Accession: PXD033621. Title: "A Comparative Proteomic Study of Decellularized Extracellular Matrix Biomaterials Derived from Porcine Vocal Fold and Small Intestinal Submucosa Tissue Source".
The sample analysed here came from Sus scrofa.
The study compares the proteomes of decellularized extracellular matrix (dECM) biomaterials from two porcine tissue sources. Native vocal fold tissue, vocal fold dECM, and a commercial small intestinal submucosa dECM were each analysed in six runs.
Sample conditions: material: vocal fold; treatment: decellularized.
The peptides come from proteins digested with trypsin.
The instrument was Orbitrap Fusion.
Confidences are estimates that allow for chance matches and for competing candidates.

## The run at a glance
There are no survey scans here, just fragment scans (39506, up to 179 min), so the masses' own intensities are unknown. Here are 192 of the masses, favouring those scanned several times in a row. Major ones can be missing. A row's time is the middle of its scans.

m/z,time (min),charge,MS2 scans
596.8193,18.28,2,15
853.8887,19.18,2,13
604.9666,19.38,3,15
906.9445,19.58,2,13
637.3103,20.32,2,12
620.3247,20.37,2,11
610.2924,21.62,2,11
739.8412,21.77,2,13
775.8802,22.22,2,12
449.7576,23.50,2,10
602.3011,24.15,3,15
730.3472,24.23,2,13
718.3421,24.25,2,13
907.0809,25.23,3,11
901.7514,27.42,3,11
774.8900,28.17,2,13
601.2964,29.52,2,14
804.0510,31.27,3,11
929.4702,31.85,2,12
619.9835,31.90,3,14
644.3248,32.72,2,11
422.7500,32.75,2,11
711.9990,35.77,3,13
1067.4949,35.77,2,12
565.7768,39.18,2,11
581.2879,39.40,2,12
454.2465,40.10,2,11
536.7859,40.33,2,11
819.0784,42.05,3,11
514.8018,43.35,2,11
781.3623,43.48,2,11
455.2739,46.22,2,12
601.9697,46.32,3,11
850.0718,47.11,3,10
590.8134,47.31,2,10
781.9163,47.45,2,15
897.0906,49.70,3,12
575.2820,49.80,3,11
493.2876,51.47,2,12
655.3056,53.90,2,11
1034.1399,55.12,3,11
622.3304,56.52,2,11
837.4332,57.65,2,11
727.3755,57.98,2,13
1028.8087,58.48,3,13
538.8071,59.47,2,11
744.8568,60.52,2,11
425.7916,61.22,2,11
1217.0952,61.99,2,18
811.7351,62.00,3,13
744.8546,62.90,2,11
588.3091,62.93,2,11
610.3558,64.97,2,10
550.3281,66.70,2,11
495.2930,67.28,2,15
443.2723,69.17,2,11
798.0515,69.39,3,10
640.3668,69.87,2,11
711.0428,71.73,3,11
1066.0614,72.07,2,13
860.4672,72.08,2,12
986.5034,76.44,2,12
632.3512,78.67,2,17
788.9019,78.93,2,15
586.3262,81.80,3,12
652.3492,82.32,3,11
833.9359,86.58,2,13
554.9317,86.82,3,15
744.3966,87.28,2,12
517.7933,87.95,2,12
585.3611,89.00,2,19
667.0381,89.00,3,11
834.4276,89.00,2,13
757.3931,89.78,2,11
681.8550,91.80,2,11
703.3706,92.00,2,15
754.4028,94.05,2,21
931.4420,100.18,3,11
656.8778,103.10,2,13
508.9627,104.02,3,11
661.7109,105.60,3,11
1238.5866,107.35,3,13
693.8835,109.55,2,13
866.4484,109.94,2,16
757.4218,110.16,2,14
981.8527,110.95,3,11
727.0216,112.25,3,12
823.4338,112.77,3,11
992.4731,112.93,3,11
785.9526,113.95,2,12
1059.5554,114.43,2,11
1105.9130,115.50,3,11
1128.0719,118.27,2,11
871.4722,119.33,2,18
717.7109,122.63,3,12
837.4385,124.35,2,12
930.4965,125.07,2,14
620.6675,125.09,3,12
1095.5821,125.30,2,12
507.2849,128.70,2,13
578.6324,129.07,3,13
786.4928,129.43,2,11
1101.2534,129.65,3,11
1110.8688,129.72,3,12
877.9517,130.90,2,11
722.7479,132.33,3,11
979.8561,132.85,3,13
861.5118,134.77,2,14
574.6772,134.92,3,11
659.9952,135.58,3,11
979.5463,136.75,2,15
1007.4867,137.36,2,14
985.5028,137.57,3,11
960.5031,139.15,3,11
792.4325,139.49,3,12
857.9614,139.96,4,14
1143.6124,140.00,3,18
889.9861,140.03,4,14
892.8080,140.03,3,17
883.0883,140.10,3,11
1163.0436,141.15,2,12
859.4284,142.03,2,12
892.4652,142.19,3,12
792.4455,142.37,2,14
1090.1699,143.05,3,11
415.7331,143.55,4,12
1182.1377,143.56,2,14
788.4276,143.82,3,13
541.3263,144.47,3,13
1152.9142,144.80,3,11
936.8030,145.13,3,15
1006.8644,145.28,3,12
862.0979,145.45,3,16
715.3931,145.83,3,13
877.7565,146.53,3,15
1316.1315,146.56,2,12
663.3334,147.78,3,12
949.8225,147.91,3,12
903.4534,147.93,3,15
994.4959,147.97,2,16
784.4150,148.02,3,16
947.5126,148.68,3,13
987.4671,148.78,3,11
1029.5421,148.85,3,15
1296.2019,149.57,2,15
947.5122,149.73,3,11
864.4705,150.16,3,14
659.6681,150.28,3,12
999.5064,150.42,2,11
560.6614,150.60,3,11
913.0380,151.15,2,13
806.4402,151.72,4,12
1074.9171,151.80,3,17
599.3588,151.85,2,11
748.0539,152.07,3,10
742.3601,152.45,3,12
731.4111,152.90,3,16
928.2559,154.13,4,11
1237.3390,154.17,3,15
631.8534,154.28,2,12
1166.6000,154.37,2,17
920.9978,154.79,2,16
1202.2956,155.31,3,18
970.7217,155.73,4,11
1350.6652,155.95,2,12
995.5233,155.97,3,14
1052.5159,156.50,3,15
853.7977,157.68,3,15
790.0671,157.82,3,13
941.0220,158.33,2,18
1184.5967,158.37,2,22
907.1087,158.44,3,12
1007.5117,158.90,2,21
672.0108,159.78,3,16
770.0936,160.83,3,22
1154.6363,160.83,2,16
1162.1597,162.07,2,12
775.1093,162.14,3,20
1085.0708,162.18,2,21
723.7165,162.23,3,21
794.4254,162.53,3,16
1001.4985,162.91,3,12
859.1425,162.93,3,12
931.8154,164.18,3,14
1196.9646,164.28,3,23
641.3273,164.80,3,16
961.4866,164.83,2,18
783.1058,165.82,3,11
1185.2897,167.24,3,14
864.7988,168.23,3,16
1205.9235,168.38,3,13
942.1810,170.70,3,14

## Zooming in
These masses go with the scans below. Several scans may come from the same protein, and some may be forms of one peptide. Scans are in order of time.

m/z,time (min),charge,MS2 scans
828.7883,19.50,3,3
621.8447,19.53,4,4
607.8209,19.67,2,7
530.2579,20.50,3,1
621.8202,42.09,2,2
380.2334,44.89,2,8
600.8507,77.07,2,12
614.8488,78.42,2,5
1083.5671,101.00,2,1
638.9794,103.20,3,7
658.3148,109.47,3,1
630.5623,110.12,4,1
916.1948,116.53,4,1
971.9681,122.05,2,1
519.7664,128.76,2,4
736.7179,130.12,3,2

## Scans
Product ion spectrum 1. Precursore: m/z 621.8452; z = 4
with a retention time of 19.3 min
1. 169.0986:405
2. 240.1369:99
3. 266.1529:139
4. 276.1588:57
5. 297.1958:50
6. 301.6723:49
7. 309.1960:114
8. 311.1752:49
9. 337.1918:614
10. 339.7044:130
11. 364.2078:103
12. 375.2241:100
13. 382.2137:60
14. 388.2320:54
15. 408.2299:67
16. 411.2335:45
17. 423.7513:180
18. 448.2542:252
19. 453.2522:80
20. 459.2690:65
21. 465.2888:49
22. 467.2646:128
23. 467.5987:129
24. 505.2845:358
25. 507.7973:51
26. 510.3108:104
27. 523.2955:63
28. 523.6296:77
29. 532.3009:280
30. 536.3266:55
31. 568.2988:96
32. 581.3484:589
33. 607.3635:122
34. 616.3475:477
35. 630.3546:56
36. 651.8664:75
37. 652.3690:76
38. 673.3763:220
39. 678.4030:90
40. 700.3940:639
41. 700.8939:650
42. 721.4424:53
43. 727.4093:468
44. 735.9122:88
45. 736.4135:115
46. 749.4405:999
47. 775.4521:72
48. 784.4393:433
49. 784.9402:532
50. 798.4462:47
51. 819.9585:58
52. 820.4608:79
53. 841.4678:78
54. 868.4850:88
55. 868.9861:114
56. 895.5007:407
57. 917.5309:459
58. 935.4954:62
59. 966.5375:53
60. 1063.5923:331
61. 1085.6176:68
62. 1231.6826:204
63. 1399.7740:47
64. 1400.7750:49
Fragment annotation: 276.16 = y2 +EK, 630.35 = y5 +PKE, 727.41 = y6 +P, 364.21 = y6^2, 798.45 = y7 +A, 895.50 = y8 +P, 448.25 = y8^2, 966.54 = y9 +A, 1063.59 = y10 +P, 532.30 = y10^2, 1231.68 = y12 +PA, 616.35 = y12^2, 411.23 = y12^3, 651.87 = y13^2 +A, 1399.77 = y14 +P, 700.39 = y14^2, 467.26 = y14^3, 735.91 = y15^2 +A, 784.44 = y16^2 +P, 523.30 = y16^3, 819.96 = y17^2 +A, 868.49 = y18^2 +P, 297.20 = b3 +KPA, 510.31 = b6 +AAA, 581.35 = b7 +A, 678.40 = b8 +P, 339.70 = b8^2, 749.44 = b9 +A, 375.22 = b9^2, 423.75 = b10^2 +P, 917.53 = b11 +A, 459.27 = b11^2, 507.80 = b12^2 +P, 1085.62 = b13 +A, 721.44 = a9, 169.10 = int. PA, 240.14 = int. PAA, 266.15 = int. PAP, 311.18 = int. PAAA, 337.19 = int. APAP, 382.21 = int. PAAAA, 453.25 = int. PAAAAA, 505.28 = int. PAPAPA, 467.60 = y14^3 iso1, 523.63 = y16^3 iso1, 652.37 = y13^2 iso1, 700.89 = y14^2 iso1, 736.41 = y15^2 iso1, 784.94 = y16^2 iso1, 820.46 = y17^2 iso1, 868.99 = y18^2 iso1, 1400.78 = y14 iso1
Match: KPAAAAAPAPAPAPAPAPAPAPPKEEK
Reliability: near certain

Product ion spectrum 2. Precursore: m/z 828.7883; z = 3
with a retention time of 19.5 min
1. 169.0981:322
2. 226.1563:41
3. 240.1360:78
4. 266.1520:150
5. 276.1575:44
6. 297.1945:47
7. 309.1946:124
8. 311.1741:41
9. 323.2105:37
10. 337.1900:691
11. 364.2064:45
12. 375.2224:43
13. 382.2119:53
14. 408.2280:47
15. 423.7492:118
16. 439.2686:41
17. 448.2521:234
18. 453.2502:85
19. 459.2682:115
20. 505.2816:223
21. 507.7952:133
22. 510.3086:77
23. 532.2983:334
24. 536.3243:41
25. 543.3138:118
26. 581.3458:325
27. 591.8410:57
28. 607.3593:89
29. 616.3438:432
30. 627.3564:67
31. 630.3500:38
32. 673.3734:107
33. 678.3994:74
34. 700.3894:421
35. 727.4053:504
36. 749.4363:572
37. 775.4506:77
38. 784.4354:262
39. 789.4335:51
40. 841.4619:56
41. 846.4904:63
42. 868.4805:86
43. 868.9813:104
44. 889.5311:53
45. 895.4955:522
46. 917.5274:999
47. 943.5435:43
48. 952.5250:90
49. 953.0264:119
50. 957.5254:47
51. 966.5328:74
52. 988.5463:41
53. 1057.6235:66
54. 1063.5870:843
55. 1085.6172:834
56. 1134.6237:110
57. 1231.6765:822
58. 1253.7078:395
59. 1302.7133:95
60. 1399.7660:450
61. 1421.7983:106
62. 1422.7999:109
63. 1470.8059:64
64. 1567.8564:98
The same neutral mass as scan 1, at another charge and at about the same time. Recurring here: that scan's y10, y10^2, y12, y12^2, y14, y14^2, y16^2 and y18^2.
Fragment annotation: 276.16 = y2 +EK, 630.35 = y5 +PKE, 727.41 = y6 +P, 364.21 = y6^2, 895.50 = y8 +PA, 448.25 = y8^2, 966.53 = y9 +A, 1063.59 = y10 +P, 532.30 = y10^2, 1134.62 = y11 +A, 1231.68 = y12 +P, 616.34 = y12^2, 1302.71 = y13 +A, 1399.77 = y14 +P, 700.39 = y14^2, 1470.81 = y15 +A, 1567.86 = y16 +P, 784.44 = y16^2, 868.48 = y18^2 +PA, 952.53 = y20^2 +PA, 226.16 = b2 +KP, 297.19 = b3 +A, 439.27 = b5 +AA, 510.31 = b6 +A, 581.35 = b7 +A, 678.40 = b8 +P, 749.44 = b9 +A, 375.22 = b9^2, 846.49 = b10 +P, 423.75 = b10^2, 917.53 = b11 +A, 459.27 = b11^2, 507.80 = b12^2 +P, 1085.62 = b13 +A, 543.31 = b13^2, 591.84 = b14^2 +P, 1253.71 = b15 +A, 627.36 = b15^2, 1421.80 = b17 +PA, 889.53 = a11, 1057.62 = a13, 169.10 = int. PA, 240.14 = int. PAA, 266.15 = int. PAP, 311.17 = int. PAAA, 323.21 = int. PPK, 337.19 = int. APAP, 382.21 = int. PAAAA, 453.25 = int. PAAAAA, 505.28 = int. PAPAPA, 868.98 = y18^2 iso1, 953.03 = y20^2 iso1, 1422.80 = b17 iso1
Match: KPAAAAAPAPAPAPAPAPAPAPPKEEK
Reliability: near certain

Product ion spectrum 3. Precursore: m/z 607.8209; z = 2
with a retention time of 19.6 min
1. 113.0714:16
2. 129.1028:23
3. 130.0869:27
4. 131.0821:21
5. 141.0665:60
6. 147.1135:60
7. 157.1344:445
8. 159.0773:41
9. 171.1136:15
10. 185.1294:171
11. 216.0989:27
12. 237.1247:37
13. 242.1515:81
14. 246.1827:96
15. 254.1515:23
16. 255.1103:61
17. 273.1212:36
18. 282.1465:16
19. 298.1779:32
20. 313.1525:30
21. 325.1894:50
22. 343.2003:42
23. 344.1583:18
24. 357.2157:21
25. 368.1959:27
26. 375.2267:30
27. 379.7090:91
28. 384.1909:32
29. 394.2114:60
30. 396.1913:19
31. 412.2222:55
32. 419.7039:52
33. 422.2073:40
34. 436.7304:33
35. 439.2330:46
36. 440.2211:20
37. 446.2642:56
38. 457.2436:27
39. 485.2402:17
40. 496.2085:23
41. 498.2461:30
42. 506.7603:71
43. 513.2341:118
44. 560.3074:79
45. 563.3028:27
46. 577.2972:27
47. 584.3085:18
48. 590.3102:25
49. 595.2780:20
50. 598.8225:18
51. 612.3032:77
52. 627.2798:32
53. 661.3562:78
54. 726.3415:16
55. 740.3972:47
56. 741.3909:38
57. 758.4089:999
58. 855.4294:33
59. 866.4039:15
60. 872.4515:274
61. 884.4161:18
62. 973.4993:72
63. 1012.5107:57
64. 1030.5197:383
Fragment annotation: 147.11 = y1 +K, 246.18 = y2 +V, 375.23 = y3 +E, 446.26 = y4 +A, 560.31 = y5 +N, 661.36 = y6 +T, 758.41 = y7 +P, 379.71 = y7^2, 872.45 = y8 +N, 436.73 = y8^2, 973.50 = y9 +T, 1030.52 = y10 +G, 185.13 = b2 +AL, 242.15 = b3 +G, 343.20 = b4 +T, 457.24 = b5 +N, 129.10 = y1-H2O, 130.09 = y1-NH3, 357.22 = y3-H2O, 740.40 = y7-H2O, 855.43 = y8-NH3, 1012.51 = y10-H2O, 506.76 = y10-H2O^2, 563.30 = y11-H2O^2, 325.19 = b4-H2O, 439.23 = b5-H2O, 440.22 = b5-NH3, 157.13 = a2, 598.82 = precursor-H2O^2, 131.08 = int. GT-CO, 141.07 = int. GT-H2O, 159.08 = int. GT, 171.11 = int. LG, 216.10 = int. TN, 255.11 = int. GTN-H2O, 273.12 = int. GTN, 313.15 = int. TNP, 384.19 = int. PTNA, 513.23 = int. PTNAE, 612.30 = int. PTNAEV
Match: ALGTNPTNAEVK
Reliability: near certain

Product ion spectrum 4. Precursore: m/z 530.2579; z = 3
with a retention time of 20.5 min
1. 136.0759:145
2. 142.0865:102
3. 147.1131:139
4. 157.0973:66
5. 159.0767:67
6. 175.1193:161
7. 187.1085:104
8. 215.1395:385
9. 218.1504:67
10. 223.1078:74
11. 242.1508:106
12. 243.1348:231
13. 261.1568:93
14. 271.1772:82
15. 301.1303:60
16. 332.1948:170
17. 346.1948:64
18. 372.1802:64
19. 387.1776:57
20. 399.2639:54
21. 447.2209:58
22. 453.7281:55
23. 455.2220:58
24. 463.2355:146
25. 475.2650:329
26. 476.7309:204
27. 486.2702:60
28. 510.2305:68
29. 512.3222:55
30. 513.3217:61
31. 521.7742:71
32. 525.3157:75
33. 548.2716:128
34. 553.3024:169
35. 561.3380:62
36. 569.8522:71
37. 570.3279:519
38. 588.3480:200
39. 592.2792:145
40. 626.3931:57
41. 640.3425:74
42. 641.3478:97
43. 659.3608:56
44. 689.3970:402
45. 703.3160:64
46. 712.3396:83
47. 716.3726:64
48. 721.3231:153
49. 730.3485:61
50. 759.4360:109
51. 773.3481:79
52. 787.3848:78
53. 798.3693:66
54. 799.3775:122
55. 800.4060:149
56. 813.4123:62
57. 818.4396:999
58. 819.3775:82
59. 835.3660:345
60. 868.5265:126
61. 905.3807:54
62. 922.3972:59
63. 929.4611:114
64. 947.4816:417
Fragment annotation: 147.11 = y1 +K, 218.15 = y2 +A, 332.19 = y3 +N, 463.24 = y4 +M, 592.28 = y5 +E, 721.32 = y6 +E, 835.37 = y7 +N, 922.40 = y8 +S, 510.23 = y9^2 +P, 399.26 = b3 +K[Carboxymethyl]VL, 570.33 = b5 +GN, 703.32 = y6-H2O, 553.30 = b5-NH3
Match: K[Carboxymethyl]VLGNPSNEEMNAK
Reliability: likely

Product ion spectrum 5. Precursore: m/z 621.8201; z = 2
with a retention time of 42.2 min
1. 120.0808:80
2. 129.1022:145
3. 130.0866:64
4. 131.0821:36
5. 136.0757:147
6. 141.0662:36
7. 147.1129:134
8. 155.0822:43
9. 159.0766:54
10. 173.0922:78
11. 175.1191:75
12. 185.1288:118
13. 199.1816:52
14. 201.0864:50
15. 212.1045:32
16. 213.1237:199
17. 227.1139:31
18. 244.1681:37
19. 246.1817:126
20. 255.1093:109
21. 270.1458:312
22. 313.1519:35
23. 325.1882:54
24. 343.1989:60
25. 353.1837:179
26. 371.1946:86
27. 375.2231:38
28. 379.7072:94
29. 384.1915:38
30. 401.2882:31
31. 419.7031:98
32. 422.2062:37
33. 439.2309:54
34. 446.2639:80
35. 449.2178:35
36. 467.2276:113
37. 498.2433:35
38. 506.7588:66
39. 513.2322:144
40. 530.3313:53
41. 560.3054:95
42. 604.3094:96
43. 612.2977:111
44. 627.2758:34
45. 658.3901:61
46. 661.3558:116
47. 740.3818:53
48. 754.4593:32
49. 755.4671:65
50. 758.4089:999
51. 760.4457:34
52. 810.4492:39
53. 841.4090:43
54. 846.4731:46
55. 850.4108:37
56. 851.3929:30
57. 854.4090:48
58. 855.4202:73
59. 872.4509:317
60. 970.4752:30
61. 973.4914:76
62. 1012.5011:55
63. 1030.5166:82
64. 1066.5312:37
Compared with scan 3, this peptide measures about 28.00 Da heavier. Shared peaks include that scan's y4, y5, y6, y7, y7^2, y8, y9 and y10. Shifted by that mass: that scan's b2 to 213.12, b3 to 270.15, b4 to 371.19.
Fragment annotation: 147.11 = y1 +K, 246.18 = y2 +V, 375.22 = y3 +E, 446.26 = y4 +A, 560.31 = y5 +N, 661.36 = y6 +T, 758.41 = y7 +P, 379.71 = y7^2, 872.45 = y8 +N, 973.49 = y9 +T, 1030.52 = y10 +G, 213.12 = b2 +[Formyl]-AL, 270.15 = b3 +G, 371.19 = b4 +T, 129.10 = y1-H2O, 130.09 = y1-NH3, 855.42 = y8-NH3, 1012.50 = y10-H2O, 506.76 = y10-H2O^2, 353.18 = b4-H2O, 467.23 = b5-H2O, 850.41 = b9-H2O, 851.39 = b9-NH3, 185.13 = a2, 343.20 = a4, 131.08 = int. GT-CO, 141.07 = int. GT-H2O, 159.08 = int. GT, 173.09 = int. AE-CO, 201.09 = int. AE, 212.10 = int. NP, 313.15 = int. TNP, 384.19 = int. PTNA, 513.23 = int. PTNAE, 612.30 = int. PTNAEV
Match: [Formyl]-ALGTNPTNAEVK
Reliability: very likely

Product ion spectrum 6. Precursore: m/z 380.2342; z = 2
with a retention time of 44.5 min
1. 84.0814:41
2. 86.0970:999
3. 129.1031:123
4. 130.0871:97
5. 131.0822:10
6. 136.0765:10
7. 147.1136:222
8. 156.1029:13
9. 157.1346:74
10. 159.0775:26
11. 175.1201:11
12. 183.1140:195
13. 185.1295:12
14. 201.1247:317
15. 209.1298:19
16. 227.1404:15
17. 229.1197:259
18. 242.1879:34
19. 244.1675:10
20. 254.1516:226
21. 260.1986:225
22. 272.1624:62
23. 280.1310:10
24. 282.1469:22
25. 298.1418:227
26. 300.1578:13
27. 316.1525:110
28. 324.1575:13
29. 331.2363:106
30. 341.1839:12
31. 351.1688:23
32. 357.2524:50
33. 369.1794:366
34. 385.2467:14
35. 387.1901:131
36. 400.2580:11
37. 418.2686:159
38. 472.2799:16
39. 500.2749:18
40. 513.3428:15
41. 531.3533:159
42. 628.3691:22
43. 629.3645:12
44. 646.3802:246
Fragment annotation: 147.11 = y1 +K, 260.20 = y2 +I, 331.24 = y3 +A, 418.27 = y4 +S, 531.35 = y5 +L, 646.38 = y6 +D, 229.12 = b2 +ID, 500.27 = b5 +LSA, 129.10 = y1-H2O, 130.09 = y1-NH3, 242.19 = y2-H2O, 400.26 = y4-H2O, 513.34 = y5-H2O, 628.37 = y6-H2O, 201.12 = a2, 472.28 = a5, 131.08 = int. SA-CO, 157.13 = int. AI-CO, 159.08 = int. SA, 185.13 = int. AI, 254.15 = int. LSA-H2O, 272.16 = int. LSA, 298.14 = int. DLS-H2O, 316.15 = int. DLS, 385.25 = int. LSAI, 387.19 = int. DLSA, 84.08 = K-NH3 immonium, 86.10 = L/I immonium
Match: IDLSAIK
Reliability: near certain

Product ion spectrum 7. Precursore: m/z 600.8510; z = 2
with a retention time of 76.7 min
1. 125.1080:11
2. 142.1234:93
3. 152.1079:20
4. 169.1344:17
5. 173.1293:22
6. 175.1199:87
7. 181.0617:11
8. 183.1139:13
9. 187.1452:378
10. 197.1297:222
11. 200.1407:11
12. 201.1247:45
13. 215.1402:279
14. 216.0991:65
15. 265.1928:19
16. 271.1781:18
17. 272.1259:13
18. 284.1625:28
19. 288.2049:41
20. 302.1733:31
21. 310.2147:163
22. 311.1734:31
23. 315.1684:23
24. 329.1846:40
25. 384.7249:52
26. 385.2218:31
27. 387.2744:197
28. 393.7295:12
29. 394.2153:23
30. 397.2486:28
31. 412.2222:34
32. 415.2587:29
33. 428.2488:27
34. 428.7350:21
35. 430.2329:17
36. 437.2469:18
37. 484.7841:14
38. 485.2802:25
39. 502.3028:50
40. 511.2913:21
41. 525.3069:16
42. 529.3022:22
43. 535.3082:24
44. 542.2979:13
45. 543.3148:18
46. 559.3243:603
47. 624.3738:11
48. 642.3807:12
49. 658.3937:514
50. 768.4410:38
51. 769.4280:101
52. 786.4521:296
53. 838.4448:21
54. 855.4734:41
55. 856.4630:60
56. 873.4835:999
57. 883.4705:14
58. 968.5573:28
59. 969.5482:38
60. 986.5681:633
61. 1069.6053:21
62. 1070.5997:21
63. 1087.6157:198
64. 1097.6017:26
Fragment annotation: 175.12 = y1 +R, 288.20 = y2 +L, 387.27 = y3 +V, 502.30 = y4 +D, 559.32 = y5 +G, 658.39 = y6 +V, 786.45 = y7 +Q, 393.73 = y7^2, 873.48 = y8 +S, 437.25 = y8^2, 986.57 = y9 +L, 1087.62 = y10 +T, 215.14 = b2 +IT, 415.26 = b4 +LS, 543.31 = b5 +Q, 642.38 = b6 +V, 271.18 = y2-NH3, 485.28 = y4-NH3, 542.30 = y5-NH3, 768.44 = y7-H2O, 769.43 = y7-NH3, 384.72 = y7-H2O^2, 855.47 = y8-H2O, 856.46 = y8-NH3, 428.74 = y8-NH3^2, 968.56 = y9-H2O, 969.55 = y9-NH3, 484.78 = y9-H2O^2, 1069.61 = y10-H2O, 1070.60 = y10-NH3, 535.31 = y10-H2O^2, 197.13 = b2-H2O, 310.21 = b3-H2O, 397.25 = b4-H2O, 525.31 = b5-H2O, 624.37 = b6-H2O, 187.15 = a2, 173.13 = int. LS-CO, 183.11 = int. LS-H2O, 201.12 = int. LS, 216.10 = int. SQ, 272.13 = int. VGD, 284.16 = int. TLS-H2O, 302.17 = int. TLS, 311.17 = int. LSQ-H2O, 315.17 = int. SQV, 329.18 = int. LSQ, 430.23 = int. TLSQ
Match: ITLSQVGDVLR
Reliability: near certain

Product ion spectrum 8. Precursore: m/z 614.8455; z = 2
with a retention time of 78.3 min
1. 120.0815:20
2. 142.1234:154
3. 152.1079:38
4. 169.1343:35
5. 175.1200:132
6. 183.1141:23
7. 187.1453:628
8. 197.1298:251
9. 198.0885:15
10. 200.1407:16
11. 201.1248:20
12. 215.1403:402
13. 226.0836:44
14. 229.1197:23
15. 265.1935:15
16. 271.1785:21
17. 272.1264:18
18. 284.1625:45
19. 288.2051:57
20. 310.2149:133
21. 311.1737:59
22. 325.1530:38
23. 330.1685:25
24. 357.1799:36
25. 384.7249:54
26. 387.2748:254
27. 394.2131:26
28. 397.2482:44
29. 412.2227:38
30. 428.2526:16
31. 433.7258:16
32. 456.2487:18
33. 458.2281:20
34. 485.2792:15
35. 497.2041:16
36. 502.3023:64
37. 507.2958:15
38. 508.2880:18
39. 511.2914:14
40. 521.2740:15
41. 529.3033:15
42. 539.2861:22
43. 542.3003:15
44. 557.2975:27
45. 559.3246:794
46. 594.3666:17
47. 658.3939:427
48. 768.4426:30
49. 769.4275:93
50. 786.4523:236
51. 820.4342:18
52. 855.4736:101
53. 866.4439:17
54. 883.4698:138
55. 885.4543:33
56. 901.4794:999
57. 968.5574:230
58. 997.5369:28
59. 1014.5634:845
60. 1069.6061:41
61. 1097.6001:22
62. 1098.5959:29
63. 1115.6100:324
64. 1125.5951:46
Compared with scan 7, this peptide measures about 27.99 Da heavier. The peaks in common include that scan's b2, y1, y2, y3, y4, y5, y6 and y7. Moved by the same mass: that scan's y8 to 901.48, y9 to 1014.56, y10 to 1115.61.
Fragment annotation: 175.12 = y1 +R, 288.21 = y2 +L, 387.27 = y3 +V, 502.30 = y4 +D, 559.32 = y5 +G, 658.39 = y6 +V, 786.45 = y7 +Q, 901.48 = y8 +S[Formyl], 1014.56 = y9 +L, 1115.61 = y10 +T, 215.14 = b2 +IT, 271.18 = y2-NH3, 485.28 = y4-NH3, 542.30 = y5-NH3, 768.44 = y7-H2O, 769.43 = y7-NH3, 384.72 = y7-H2O^2, 883.47 = y8-H2O, 997.54 = y9-NH3, 1097.60 = y10-H2O, 1098.60 = y10-NH3, 197.13 = b2-H2O, 310.21 = b3-H2O, 187.15 = a2, 201.12 = int. LS[Formyl]-CO, 229.12 = int. LS[Formyl], 272.13 = int. VGD, 330.17 = int. TLS[Formyl], 357.18 = int. LS[Formyl]Q, 456.25 = int. LS[Formyl]QV, 458.23 = int. TLS[Formyl]Q
Match: ITLS[Formyl]QVGDVLR
Reliability: very likely

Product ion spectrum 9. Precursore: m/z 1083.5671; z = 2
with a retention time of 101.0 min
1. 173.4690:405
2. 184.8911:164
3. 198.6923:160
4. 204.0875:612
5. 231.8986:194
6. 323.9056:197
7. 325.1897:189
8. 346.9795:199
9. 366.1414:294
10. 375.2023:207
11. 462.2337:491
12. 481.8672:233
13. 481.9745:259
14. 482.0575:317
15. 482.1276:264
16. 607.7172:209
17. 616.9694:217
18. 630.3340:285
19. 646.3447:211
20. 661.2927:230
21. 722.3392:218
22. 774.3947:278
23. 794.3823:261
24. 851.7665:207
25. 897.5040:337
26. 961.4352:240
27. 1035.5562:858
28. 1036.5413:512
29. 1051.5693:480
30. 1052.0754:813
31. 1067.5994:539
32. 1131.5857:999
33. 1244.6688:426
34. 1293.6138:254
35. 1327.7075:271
Fragment annotation: 375.20 = y3 +NNK, 462.23 = y4 +S, 646.34 = y6 +AI, 1131.59 = y10, 1244.67 = y11 +L, 1035.56 = b8, 1051.57 = precursor-CH4SO^2, 1052.08 = precursor-CH4SO^2 iso1
Match: KIEFEQFLPM[Oxidation]LQAISNNK
Reliability: very likely

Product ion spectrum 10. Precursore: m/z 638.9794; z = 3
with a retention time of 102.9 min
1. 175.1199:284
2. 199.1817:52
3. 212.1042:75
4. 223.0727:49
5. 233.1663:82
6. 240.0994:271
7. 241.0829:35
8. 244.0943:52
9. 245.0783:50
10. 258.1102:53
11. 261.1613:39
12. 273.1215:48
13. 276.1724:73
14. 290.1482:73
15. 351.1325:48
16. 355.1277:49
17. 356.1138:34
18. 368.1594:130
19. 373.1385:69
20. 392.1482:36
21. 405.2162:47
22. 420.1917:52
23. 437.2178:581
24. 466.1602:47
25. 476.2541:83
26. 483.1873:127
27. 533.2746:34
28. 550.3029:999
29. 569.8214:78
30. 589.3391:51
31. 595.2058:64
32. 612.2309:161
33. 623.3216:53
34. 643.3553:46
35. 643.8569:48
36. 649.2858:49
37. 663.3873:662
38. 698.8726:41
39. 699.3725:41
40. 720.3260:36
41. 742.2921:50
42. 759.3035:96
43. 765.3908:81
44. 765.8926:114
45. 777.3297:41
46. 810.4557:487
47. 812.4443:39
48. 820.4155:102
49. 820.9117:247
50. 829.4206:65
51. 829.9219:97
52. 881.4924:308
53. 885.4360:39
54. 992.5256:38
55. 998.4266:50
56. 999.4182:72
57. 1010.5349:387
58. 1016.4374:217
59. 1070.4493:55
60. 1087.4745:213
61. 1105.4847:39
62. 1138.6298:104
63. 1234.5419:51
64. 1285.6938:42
Fragment annotation: 175.12 = y1 +R, 290.15 = y2 +D, 437.22 = y3 +F, 550.30 = y4 +L, 663.39 = y5 +L, 810.46 = y6 +F, 881.49 = y7 +A, 1010.53 = y8 +E, 1138.63 = y9 +K, 569.82 = y9^2, 1285.69 = y10 +F, 643.36 = y10^2, 765.39 = y12^2 +DE, 829.42 = y13^2 +Q, 258.11 = b2 +EQ, 1105.48 = b9, 273.12 = y2-NH3, 420.19 = y3-NH3, 533.27 = y4-NH3, 992.53 = y8-H2O, 698.87 = y11-H2O^2, 820.42 = y13-H2O^2, 820.91 = y13-NH3^2, 240.10 = b2-H2O, 241.08 = b2-NH3, 368.16 = b3-H2O, 483.19 = b4-H2O, 612.23 = b5-H2O, 759.30 = b6-H2O, 1016.44 = b8-H2O, 1087.47 = b9-H2O, 1234.54 = b10-H2O, 233.17 = int. FL-CO, 244.09 = int. QD, 245.08 = int. DE, 261.16 = int. FL, 276.17 = int. FK, 355.13 = int. QDE-H2O, 373.14 = int. QDE, 392.15 = int. DEF, 405.22 = int. EFK, 476.25 = int. FKEA, 643.86 = y10^2 iso1, 699.37 = y11-H2O^2 iso1, 765.89 = y12^2 iso1, 829.92 = y13^2 iso1
Match: EQQDEFKEAFLLFDR
Reliability: near certain

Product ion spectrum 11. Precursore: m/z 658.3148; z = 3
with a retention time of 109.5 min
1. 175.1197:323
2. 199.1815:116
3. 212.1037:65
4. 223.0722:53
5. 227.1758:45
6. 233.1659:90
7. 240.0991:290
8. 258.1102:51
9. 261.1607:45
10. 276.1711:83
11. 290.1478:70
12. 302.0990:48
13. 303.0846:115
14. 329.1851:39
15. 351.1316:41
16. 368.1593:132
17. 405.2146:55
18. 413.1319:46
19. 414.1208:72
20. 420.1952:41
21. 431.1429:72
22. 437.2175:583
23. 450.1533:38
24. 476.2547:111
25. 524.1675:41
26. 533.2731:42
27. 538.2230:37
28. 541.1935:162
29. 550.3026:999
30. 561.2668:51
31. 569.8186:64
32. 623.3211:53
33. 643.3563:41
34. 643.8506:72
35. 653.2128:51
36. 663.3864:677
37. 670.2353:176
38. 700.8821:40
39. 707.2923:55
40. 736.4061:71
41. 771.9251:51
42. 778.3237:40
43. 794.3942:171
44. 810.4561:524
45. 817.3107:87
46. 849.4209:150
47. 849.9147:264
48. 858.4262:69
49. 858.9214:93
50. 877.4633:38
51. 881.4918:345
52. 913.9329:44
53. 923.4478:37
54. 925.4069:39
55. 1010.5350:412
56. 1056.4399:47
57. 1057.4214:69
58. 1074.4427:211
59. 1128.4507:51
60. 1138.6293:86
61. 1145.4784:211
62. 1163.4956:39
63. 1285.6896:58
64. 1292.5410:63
Fragment annotation: -
Match: no reliable match

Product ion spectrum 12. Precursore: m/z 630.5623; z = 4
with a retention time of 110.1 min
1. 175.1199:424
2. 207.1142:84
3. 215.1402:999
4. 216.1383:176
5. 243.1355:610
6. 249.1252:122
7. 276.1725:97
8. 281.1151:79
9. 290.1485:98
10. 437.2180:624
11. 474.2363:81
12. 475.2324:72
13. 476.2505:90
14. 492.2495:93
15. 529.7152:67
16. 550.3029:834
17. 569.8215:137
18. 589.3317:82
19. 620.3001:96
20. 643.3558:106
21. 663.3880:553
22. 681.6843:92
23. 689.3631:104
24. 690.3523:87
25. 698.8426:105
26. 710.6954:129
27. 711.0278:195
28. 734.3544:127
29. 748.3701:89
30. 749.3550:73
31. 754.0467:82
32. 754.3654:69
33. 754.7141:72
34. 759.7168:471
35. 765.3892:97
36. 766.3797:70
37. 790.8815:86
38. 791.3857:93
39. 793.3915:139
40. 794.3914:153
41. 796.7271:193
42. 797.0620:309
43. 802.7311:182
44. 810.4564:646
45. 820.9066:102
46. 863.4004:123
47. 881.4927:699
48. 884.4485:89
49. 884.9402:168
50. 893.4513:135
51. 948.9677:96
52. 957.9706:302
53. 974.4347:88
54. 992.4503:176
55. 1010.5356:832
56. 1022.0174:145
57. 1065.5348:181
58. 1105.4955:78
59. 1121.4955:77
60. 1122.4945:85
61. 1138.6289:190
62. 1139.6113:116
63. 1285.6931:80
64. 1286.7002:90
Compared with scan 10, the neutral mass is about 604.30 Da heavier. Shared peaks include that scan's y6, y7, y8, y9, y9^2, y10, y10^2 and y12^2.
Fragment annotation: 175.12 = y1 +R, 290.15 = y2 +D, 437.22 = y3 +F, 550.30 = y4 +L, 663.39 = y5 +L, 810.46 = y6 +F, 881.49 = y7 +A, 1010.54 = y8 +E, 1138.63 = y9 +K, 569.82 = y9^2, 1285.69 = y10 +F, 643.36 = y10^2, 765.39 = y12^2 +DE, 893.45 = y14^2 +QQ, 957.97 = y15^2 +E, 1022.02 = y16^2 +K, 681.68 = y16^3, 1065.53 = y17^2 +S, 710.70 = y17^3, 759.72 = y18^3 +F, 802.73 = y19^3 +E, 243.14 = b2 +IE, 820.91 = y13-NH3^2, 884.45 = y14-H2O^2, 884.94 = y14-NH3^2, 948.97 = y15-H2O^2, 215.14 = a2, 276.17 = int. FK, 476.25 = int. FKEA, 492.25 = int. EFSK, 711.03 = y17^3 iso1, 1286.70 = y10 iso1
Match: IEFSKEQQDEFKEAFLLFDR
Reliability: very likely

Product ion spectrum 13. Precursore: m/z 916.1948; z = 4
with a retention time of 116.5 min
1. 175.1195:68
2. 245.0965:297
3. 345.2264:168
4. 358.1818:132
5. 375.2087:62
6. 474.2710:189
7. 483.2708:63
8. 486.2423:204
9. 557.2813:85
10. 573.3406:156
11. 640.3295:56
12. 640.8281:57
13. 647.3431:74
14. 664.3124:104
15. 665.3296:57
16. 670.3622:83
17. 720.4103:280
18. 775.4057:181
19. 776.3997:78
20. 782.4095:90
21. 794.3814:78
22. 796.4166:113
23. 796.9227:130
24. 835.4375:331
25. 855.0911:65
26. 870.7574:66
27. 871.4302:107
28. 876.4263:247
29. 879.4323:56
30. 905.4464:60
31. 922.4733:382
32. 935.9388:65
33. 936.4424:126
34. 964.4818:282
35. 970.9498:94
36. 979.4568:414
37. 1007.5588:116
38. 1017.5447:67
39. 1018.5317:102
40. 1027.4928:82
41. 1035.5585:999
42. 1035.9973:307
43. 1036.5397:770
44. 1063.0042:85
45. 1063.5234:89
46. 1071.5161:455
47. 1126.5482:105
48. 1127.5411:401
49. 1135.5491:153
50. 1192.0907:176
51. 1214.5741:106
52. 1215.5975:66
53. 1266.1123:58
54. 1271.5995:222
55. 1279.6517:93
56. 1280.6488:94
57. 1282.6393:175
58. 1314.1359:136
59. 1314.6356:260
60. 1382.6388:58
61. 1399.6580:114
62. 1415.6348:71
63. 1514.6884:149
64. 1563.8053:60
Fragment annotation: 175.12 = y1 +R, 345.23 = y3 +GL, 474.27 = y4 +E, 573.34 = y5 +V, 720.41 = y6 +F, 835.44 = y7 +D, 964.48 = y8 +E, 1127.54 = y9 +Y, 1214.57 = y10 +S, 1271.60 = y11 +G, 1399.66 = y12 +Q, 1514.69 = y13 +D, 935.94 = y16^2 +NNK, 979.46 = y17^2 +S, 1036.00 = y18^2 +I, 1071.52 = y19^2 +A, 1135.55 = y20^2 +Q, 1192.09 = y21^2 +L, 1314.14 = y23^2 +PM[Oxidation], 876.43 = y23^3, 647.34 = b5, 775.41 = b6 +Q, 922.47 = b7 +F, 1035.56 = b8 +L, 1279.65 = b10 +PM[Oxidation], 640.33 = b10^2, 796.42 = b13^2 +LQA, 1063.52 = b27^3, 1382.64 = y12-NH3, 970.95 = y17-NH3^2, 1027.49 = y18-NH3^2, 1063.00 = y19-NH3^2, 1126.55 = y20-H2O^2, 905.45 = b7-NH3, 1017.54 = b8-H2O, 1018.53 = b8-NH3, 1007.56 = a8, 245.10 = int. PM[Oxidation], 358.18 = int. LPM[Oxidation], 486.24 = int. PM[Oxidation]LQ, 557.28 = int. PM[Oxidation]LQA, 670.36 = int. PM[Oxidation]LQAI, 640.83 = b10^2 iso1, 796.92 = b13^2 iso1, 936.44 = y16^2 iso1, 1280.65 = b10 iso1, 1314.64 = y23^2 iso1
Match: KIEFEQFLPM[Oxidation]LQAISNNKDQGSYEDFVEGLR
Reliability: very likely

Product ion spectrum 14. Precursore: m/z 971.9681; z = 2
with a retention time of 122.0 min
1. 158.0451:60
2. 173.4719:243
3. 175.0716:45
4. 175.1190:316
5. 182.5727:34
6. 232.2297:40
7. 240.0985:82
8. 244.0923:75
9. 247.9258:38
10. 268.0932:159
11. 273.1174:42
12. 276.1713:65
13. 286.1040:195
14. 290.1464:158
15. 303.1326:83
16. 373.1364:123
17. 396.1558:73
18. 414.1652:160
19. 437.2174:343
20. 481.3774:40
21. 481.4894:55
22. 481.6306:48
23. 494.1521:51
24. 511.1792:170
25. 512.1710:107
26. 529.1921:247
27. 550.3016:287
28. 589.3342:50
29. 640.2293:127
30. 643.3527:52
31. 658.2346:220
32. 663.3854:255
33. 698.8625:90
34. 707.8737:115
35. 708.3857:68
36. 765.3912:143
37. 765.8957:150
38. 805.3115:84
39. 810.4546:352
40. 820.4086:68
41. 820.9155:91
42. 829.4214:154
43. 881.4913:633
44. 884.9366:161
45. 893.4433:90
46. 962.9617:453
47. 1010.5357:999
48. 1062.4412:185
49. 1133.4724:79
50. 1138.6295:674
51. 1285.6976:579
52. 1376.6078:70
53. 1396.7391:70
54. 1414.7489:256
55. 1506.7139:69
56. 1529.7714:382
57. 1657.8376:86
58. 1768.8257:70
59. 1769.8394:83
Against scan 10, the neutral mass is about 28.01 Da heavier. The peaks in common include that scan's y6, y7, y8, y9, y10, y10^2, y12^2 and y13^2. Moved by the same mass: scan 10's b9 to 1133.47.
Fragment annotation: 175.12 = y1 +R, 290.15 = y2 +D, 437.22 = y3 +F, 550.30 = y4 +L, 663.39 = y5 +L, 810.45 = y6 +F, 881.49 = y7 +A, 1010.54 = y8 +E, 1138.63 = y9 +K, 1285.70 = y10 +F, 643.35 = y10^2, 1414.75 = y11 +E, 707.87 = y11^2, 1529.77 = y12 +D, 765.39 = y12^2, 1657.84 = y13 +Q, 829.42 = y13^2, 893.44 = y14^2 +Q, 158.05 = b1 +[Formyl]-E, 286.10 = b2 +Q, 414.17 = b3 +Q, 529.19 = b4 +D, 658.23 = b5 +E, 805.31 = b6 +F, 1062.44 = b8 +KE, 1133.47 = b9 +A, 1506.71 = b12 +FLL, 1768.83 = b14 +FD, 273.12 = y2-NH3, 1396.74 = y11-H2O, 698.86 = y11-H2O^2, 820.41 = y13-H2O^2, 820.92 = y13-NH3^2, 884.94 = y14-NH3^2, 268.09 = b2-H2O, 396.16 = b3-H2O, 511.18 = b4-H2O, 512.17 = b4-NH3, 640.23 = b5-H2O, 1376.61 = b11-NH3, 962.96 = precursor-H2O^2, 244.09 = int. QD, 276.17 = int. FK, 373.14 = int. QDE, 765.90 = y12^2 iso1, 1769.84 = b14 iso1
Match: [Formyl]-EQQDEFKEAFLLFDR
Reliability: very likely

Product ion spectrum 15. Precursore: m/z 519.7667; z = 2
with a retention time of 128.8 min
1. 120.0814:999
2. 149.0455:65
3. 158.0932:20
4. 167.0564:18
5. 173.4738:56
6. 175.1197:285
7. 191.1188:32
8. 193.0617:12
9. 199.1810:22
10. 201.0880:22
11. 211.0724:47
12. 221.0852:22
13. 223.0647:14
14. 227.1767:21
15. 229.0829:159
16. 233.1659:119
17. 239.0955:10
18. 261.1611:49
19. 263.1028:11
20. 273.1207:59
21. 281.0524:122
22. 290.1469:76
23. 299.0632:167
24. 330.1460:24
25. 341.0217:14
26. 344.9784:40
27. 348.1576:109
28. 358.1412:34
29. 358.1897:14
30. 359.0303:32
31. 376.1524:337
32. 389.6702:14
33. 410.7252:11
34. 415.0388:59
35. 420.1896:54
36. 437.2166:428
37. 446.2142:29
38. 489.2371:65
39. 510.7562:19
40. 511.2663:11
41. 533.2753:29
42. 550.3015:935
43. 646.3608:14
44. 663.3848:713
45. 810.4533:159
Compared with scan 14, the neutral mass is about 904.40 Da lighter. Recurring here: that scan's y1, y2, y3, y4, y5 and y6.
Fragment annotation: 175.12 = y1 +R, 290.15 = y2 +D, 437.22 = y3 +F, 550.30 = y4 +L, 663.38 = y5 +L, 810.45 = y6 +F, 229.08 = b2 +[Formyl]-EA, 376.15 = b3 +F, 489.24 = b4 +L, 158.09 = y1-NH3, 273.12 = y2-NH3, 420.19 = y3-NH3, 533.28 = y4-NH3, 646.36 = y5-NH3, 211.07 = b2-H2O, 358.14 = b3-H2O, 201.09 = a2, 348.16 = a3, 199.18 = int. LL-CO, 227.18 = int. LL, 233.17 = int. FL-CO, 261.16 = int. FL, 263.10 = int. FD, 120.08 = F immonium
Match: [Formyl]-EAFLLFDR
Reliability: very likely

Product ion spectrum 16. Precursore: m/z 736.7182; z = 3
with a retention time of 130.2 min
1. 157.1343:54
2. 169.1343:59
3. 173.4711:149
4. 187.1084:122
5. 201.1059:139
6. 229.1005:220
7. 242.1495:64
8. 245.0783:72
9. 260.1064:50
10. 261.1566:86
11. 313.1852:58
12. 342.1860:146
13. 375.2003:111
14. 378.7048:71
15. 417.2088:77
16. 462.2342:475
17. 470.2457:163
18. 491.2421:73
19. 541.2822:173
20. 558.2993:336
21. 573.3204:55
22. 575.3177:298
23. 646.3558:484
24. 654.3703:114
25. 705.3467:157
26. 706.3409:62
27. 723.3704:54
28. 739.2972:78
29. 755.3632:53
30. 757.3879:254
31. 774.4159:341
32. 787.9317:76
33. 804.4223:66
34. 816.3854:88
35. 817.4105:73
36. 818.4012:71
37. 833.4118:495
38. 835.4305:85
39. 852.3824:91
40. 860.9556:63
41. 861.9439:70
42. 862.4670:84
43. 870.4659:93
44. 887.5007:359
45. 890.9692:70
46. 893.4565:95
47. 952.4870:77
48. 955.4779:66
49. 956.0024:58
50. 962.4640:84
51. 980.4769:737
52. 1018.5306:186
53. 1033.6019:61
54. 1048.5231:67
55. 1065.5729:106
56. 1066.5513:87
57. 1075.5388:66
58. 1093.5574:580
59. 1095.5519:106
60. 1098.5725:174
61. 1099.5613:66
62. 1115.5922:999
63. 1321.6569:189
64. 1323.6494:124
Relative to scan 9, the neutral mass is about 42.01 Da heavier. Shared peaks include that scan's y3, y4 and y6.
Fragment annotation: 261.16 = y2 +NK, 375.20 = y3 +N, 462.23 = y4 +S, 575.32 = y5 +I, 646.36 = y6 +A, 774.42 = y7 +Q, 887.50 = y8 +L, 1018.53 = y9 +M, 1115.59 = y10 +P, 558.30 = y10^2, 705.35 = b5, 833.41 = b6 +Q, 417.21 = b6^2, 980.48 = b7 +F, 1093.56 = b8 +L, 1321.66 = b10 +PM, 817.41 = b13^2 +LQA, 757.39 = y7-NH3, 378.70 = y7-H2O^2, 870.47 = y8-NH3, 1098.57 = y10-NH3, 816.39 = b6-NH3, 962.46 = b7-H2O, 1075.54 = b8-H2O, 952.49 = a7, 1065.57 = a8, 201.11 = int. PM-CO, 229.10 = int. PM, 242.15 = int. LQ, 342.19 = int. LPM, 470.25 = int. PMLQ, 541.28 = int. PMLQA, 654.37 = int. PMLQAI
Match: K[Carboxymethyl]IEFEQFLPMLQAISNNK
Reliability: likely

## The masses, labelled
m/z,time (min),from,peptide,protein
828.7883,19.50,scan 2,KPAAAAAPAPAPAPAPAPAPAPPKEEK,"Myosin light chain 1/3, skeletal muscle isoform (A0A8D0QDI6)"
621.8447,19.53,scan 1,KPAAAAAPAPAPAPAPAPAPAPPKEEK,"Myosin light chain 1/3, skeletal muscle isoform (A0A8D0QDI6)"
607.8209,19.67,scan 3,ALGTNPTNAEVK,"Myosin light chain 1/3, skeletal muscle isoform (A0A8D0QDI6)"
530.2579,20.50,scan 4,K[Carboxymethyl]VLGNPSNEEMNAK (uncertain),"Myosin light chain 1/3, skeletal muscle isoform (A0A8D0QDI6), if the peptide is right"
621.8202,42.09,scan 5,[Formyl]-ALGTNPTNAEVK,"Myosin light chain 1/3, skeletal muscle isoform (A0A8D0QDI6)"
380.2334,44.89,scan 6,IDLSAIK,"Myosin light chain 1/3, skeletal muscle isoform (A0A8D0QDI6)"
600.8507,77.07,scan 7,ITLSQVGDVLR,"Myosin light chain 1/3, skeletal muscle isoform (A0A8D0QDI6)"
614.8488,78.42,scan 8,ITLS[Formyl]QVGDVLR,"Myosin light chain 1/3, skeletal muscle isoform (A0A8D0QDI6)"
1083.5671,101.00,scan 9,KIEFEQFLPM[Oxidation]LQAISNNK,"Myosin light chain 1/3, skeletal muscle isoform (A0A8D0QDI6)"
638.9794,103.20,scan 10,EQQDEFKEAFLLFDR,"Myosin light chain 1/3, skeletal muscle isoform (A0A8D0QDI6)"
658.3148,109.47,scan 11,no label,-
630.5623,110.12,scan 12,IEFSKEQQDEFKEAFLLFDR,"Myosin light chain 1/3, skeletal muscle isoform (A0A8D0QDI6)"
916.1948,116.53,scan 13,KIEFEQFLPM[Oxidation]LQAISNNKDQGSYEDFVEGLR,"Myosin light chain 1/3, skeletal muscle isoform (A0A8D0QDI6)"
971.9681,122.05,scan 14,[Formyl]-EQQDEFKEAFLLFDR,"Myosin light chain 1/3, skeletal muscle isoform (A0A8D0QDI6)"
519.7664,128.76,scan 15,[Formyl]-EAFLLFDR,"Myosin light chain 1/3, skeletal muscle isoform (A0A8D0QDI6)"
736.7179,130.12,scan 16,K[Carboxymethyl]IEFEQFLPMLQAISNNK (uncertain),"Myosin light chain 1/3, skeletal muscle isoform (A0A8D0QDI6), if the peptide is right"

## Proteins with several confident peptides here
- Scans 1, 2, 3, 5, 6, 7, 8, 9, 10, 12, 13, 14 and 15: 9 peptides of Myosin light chain 1/3, skeletal muscle isoform (A0A8D0QDI6). These scans cover residues 9-42, 48-67, 73-95 and 110-140 of its 197 residues. Scans 4 and 16 may belong here too.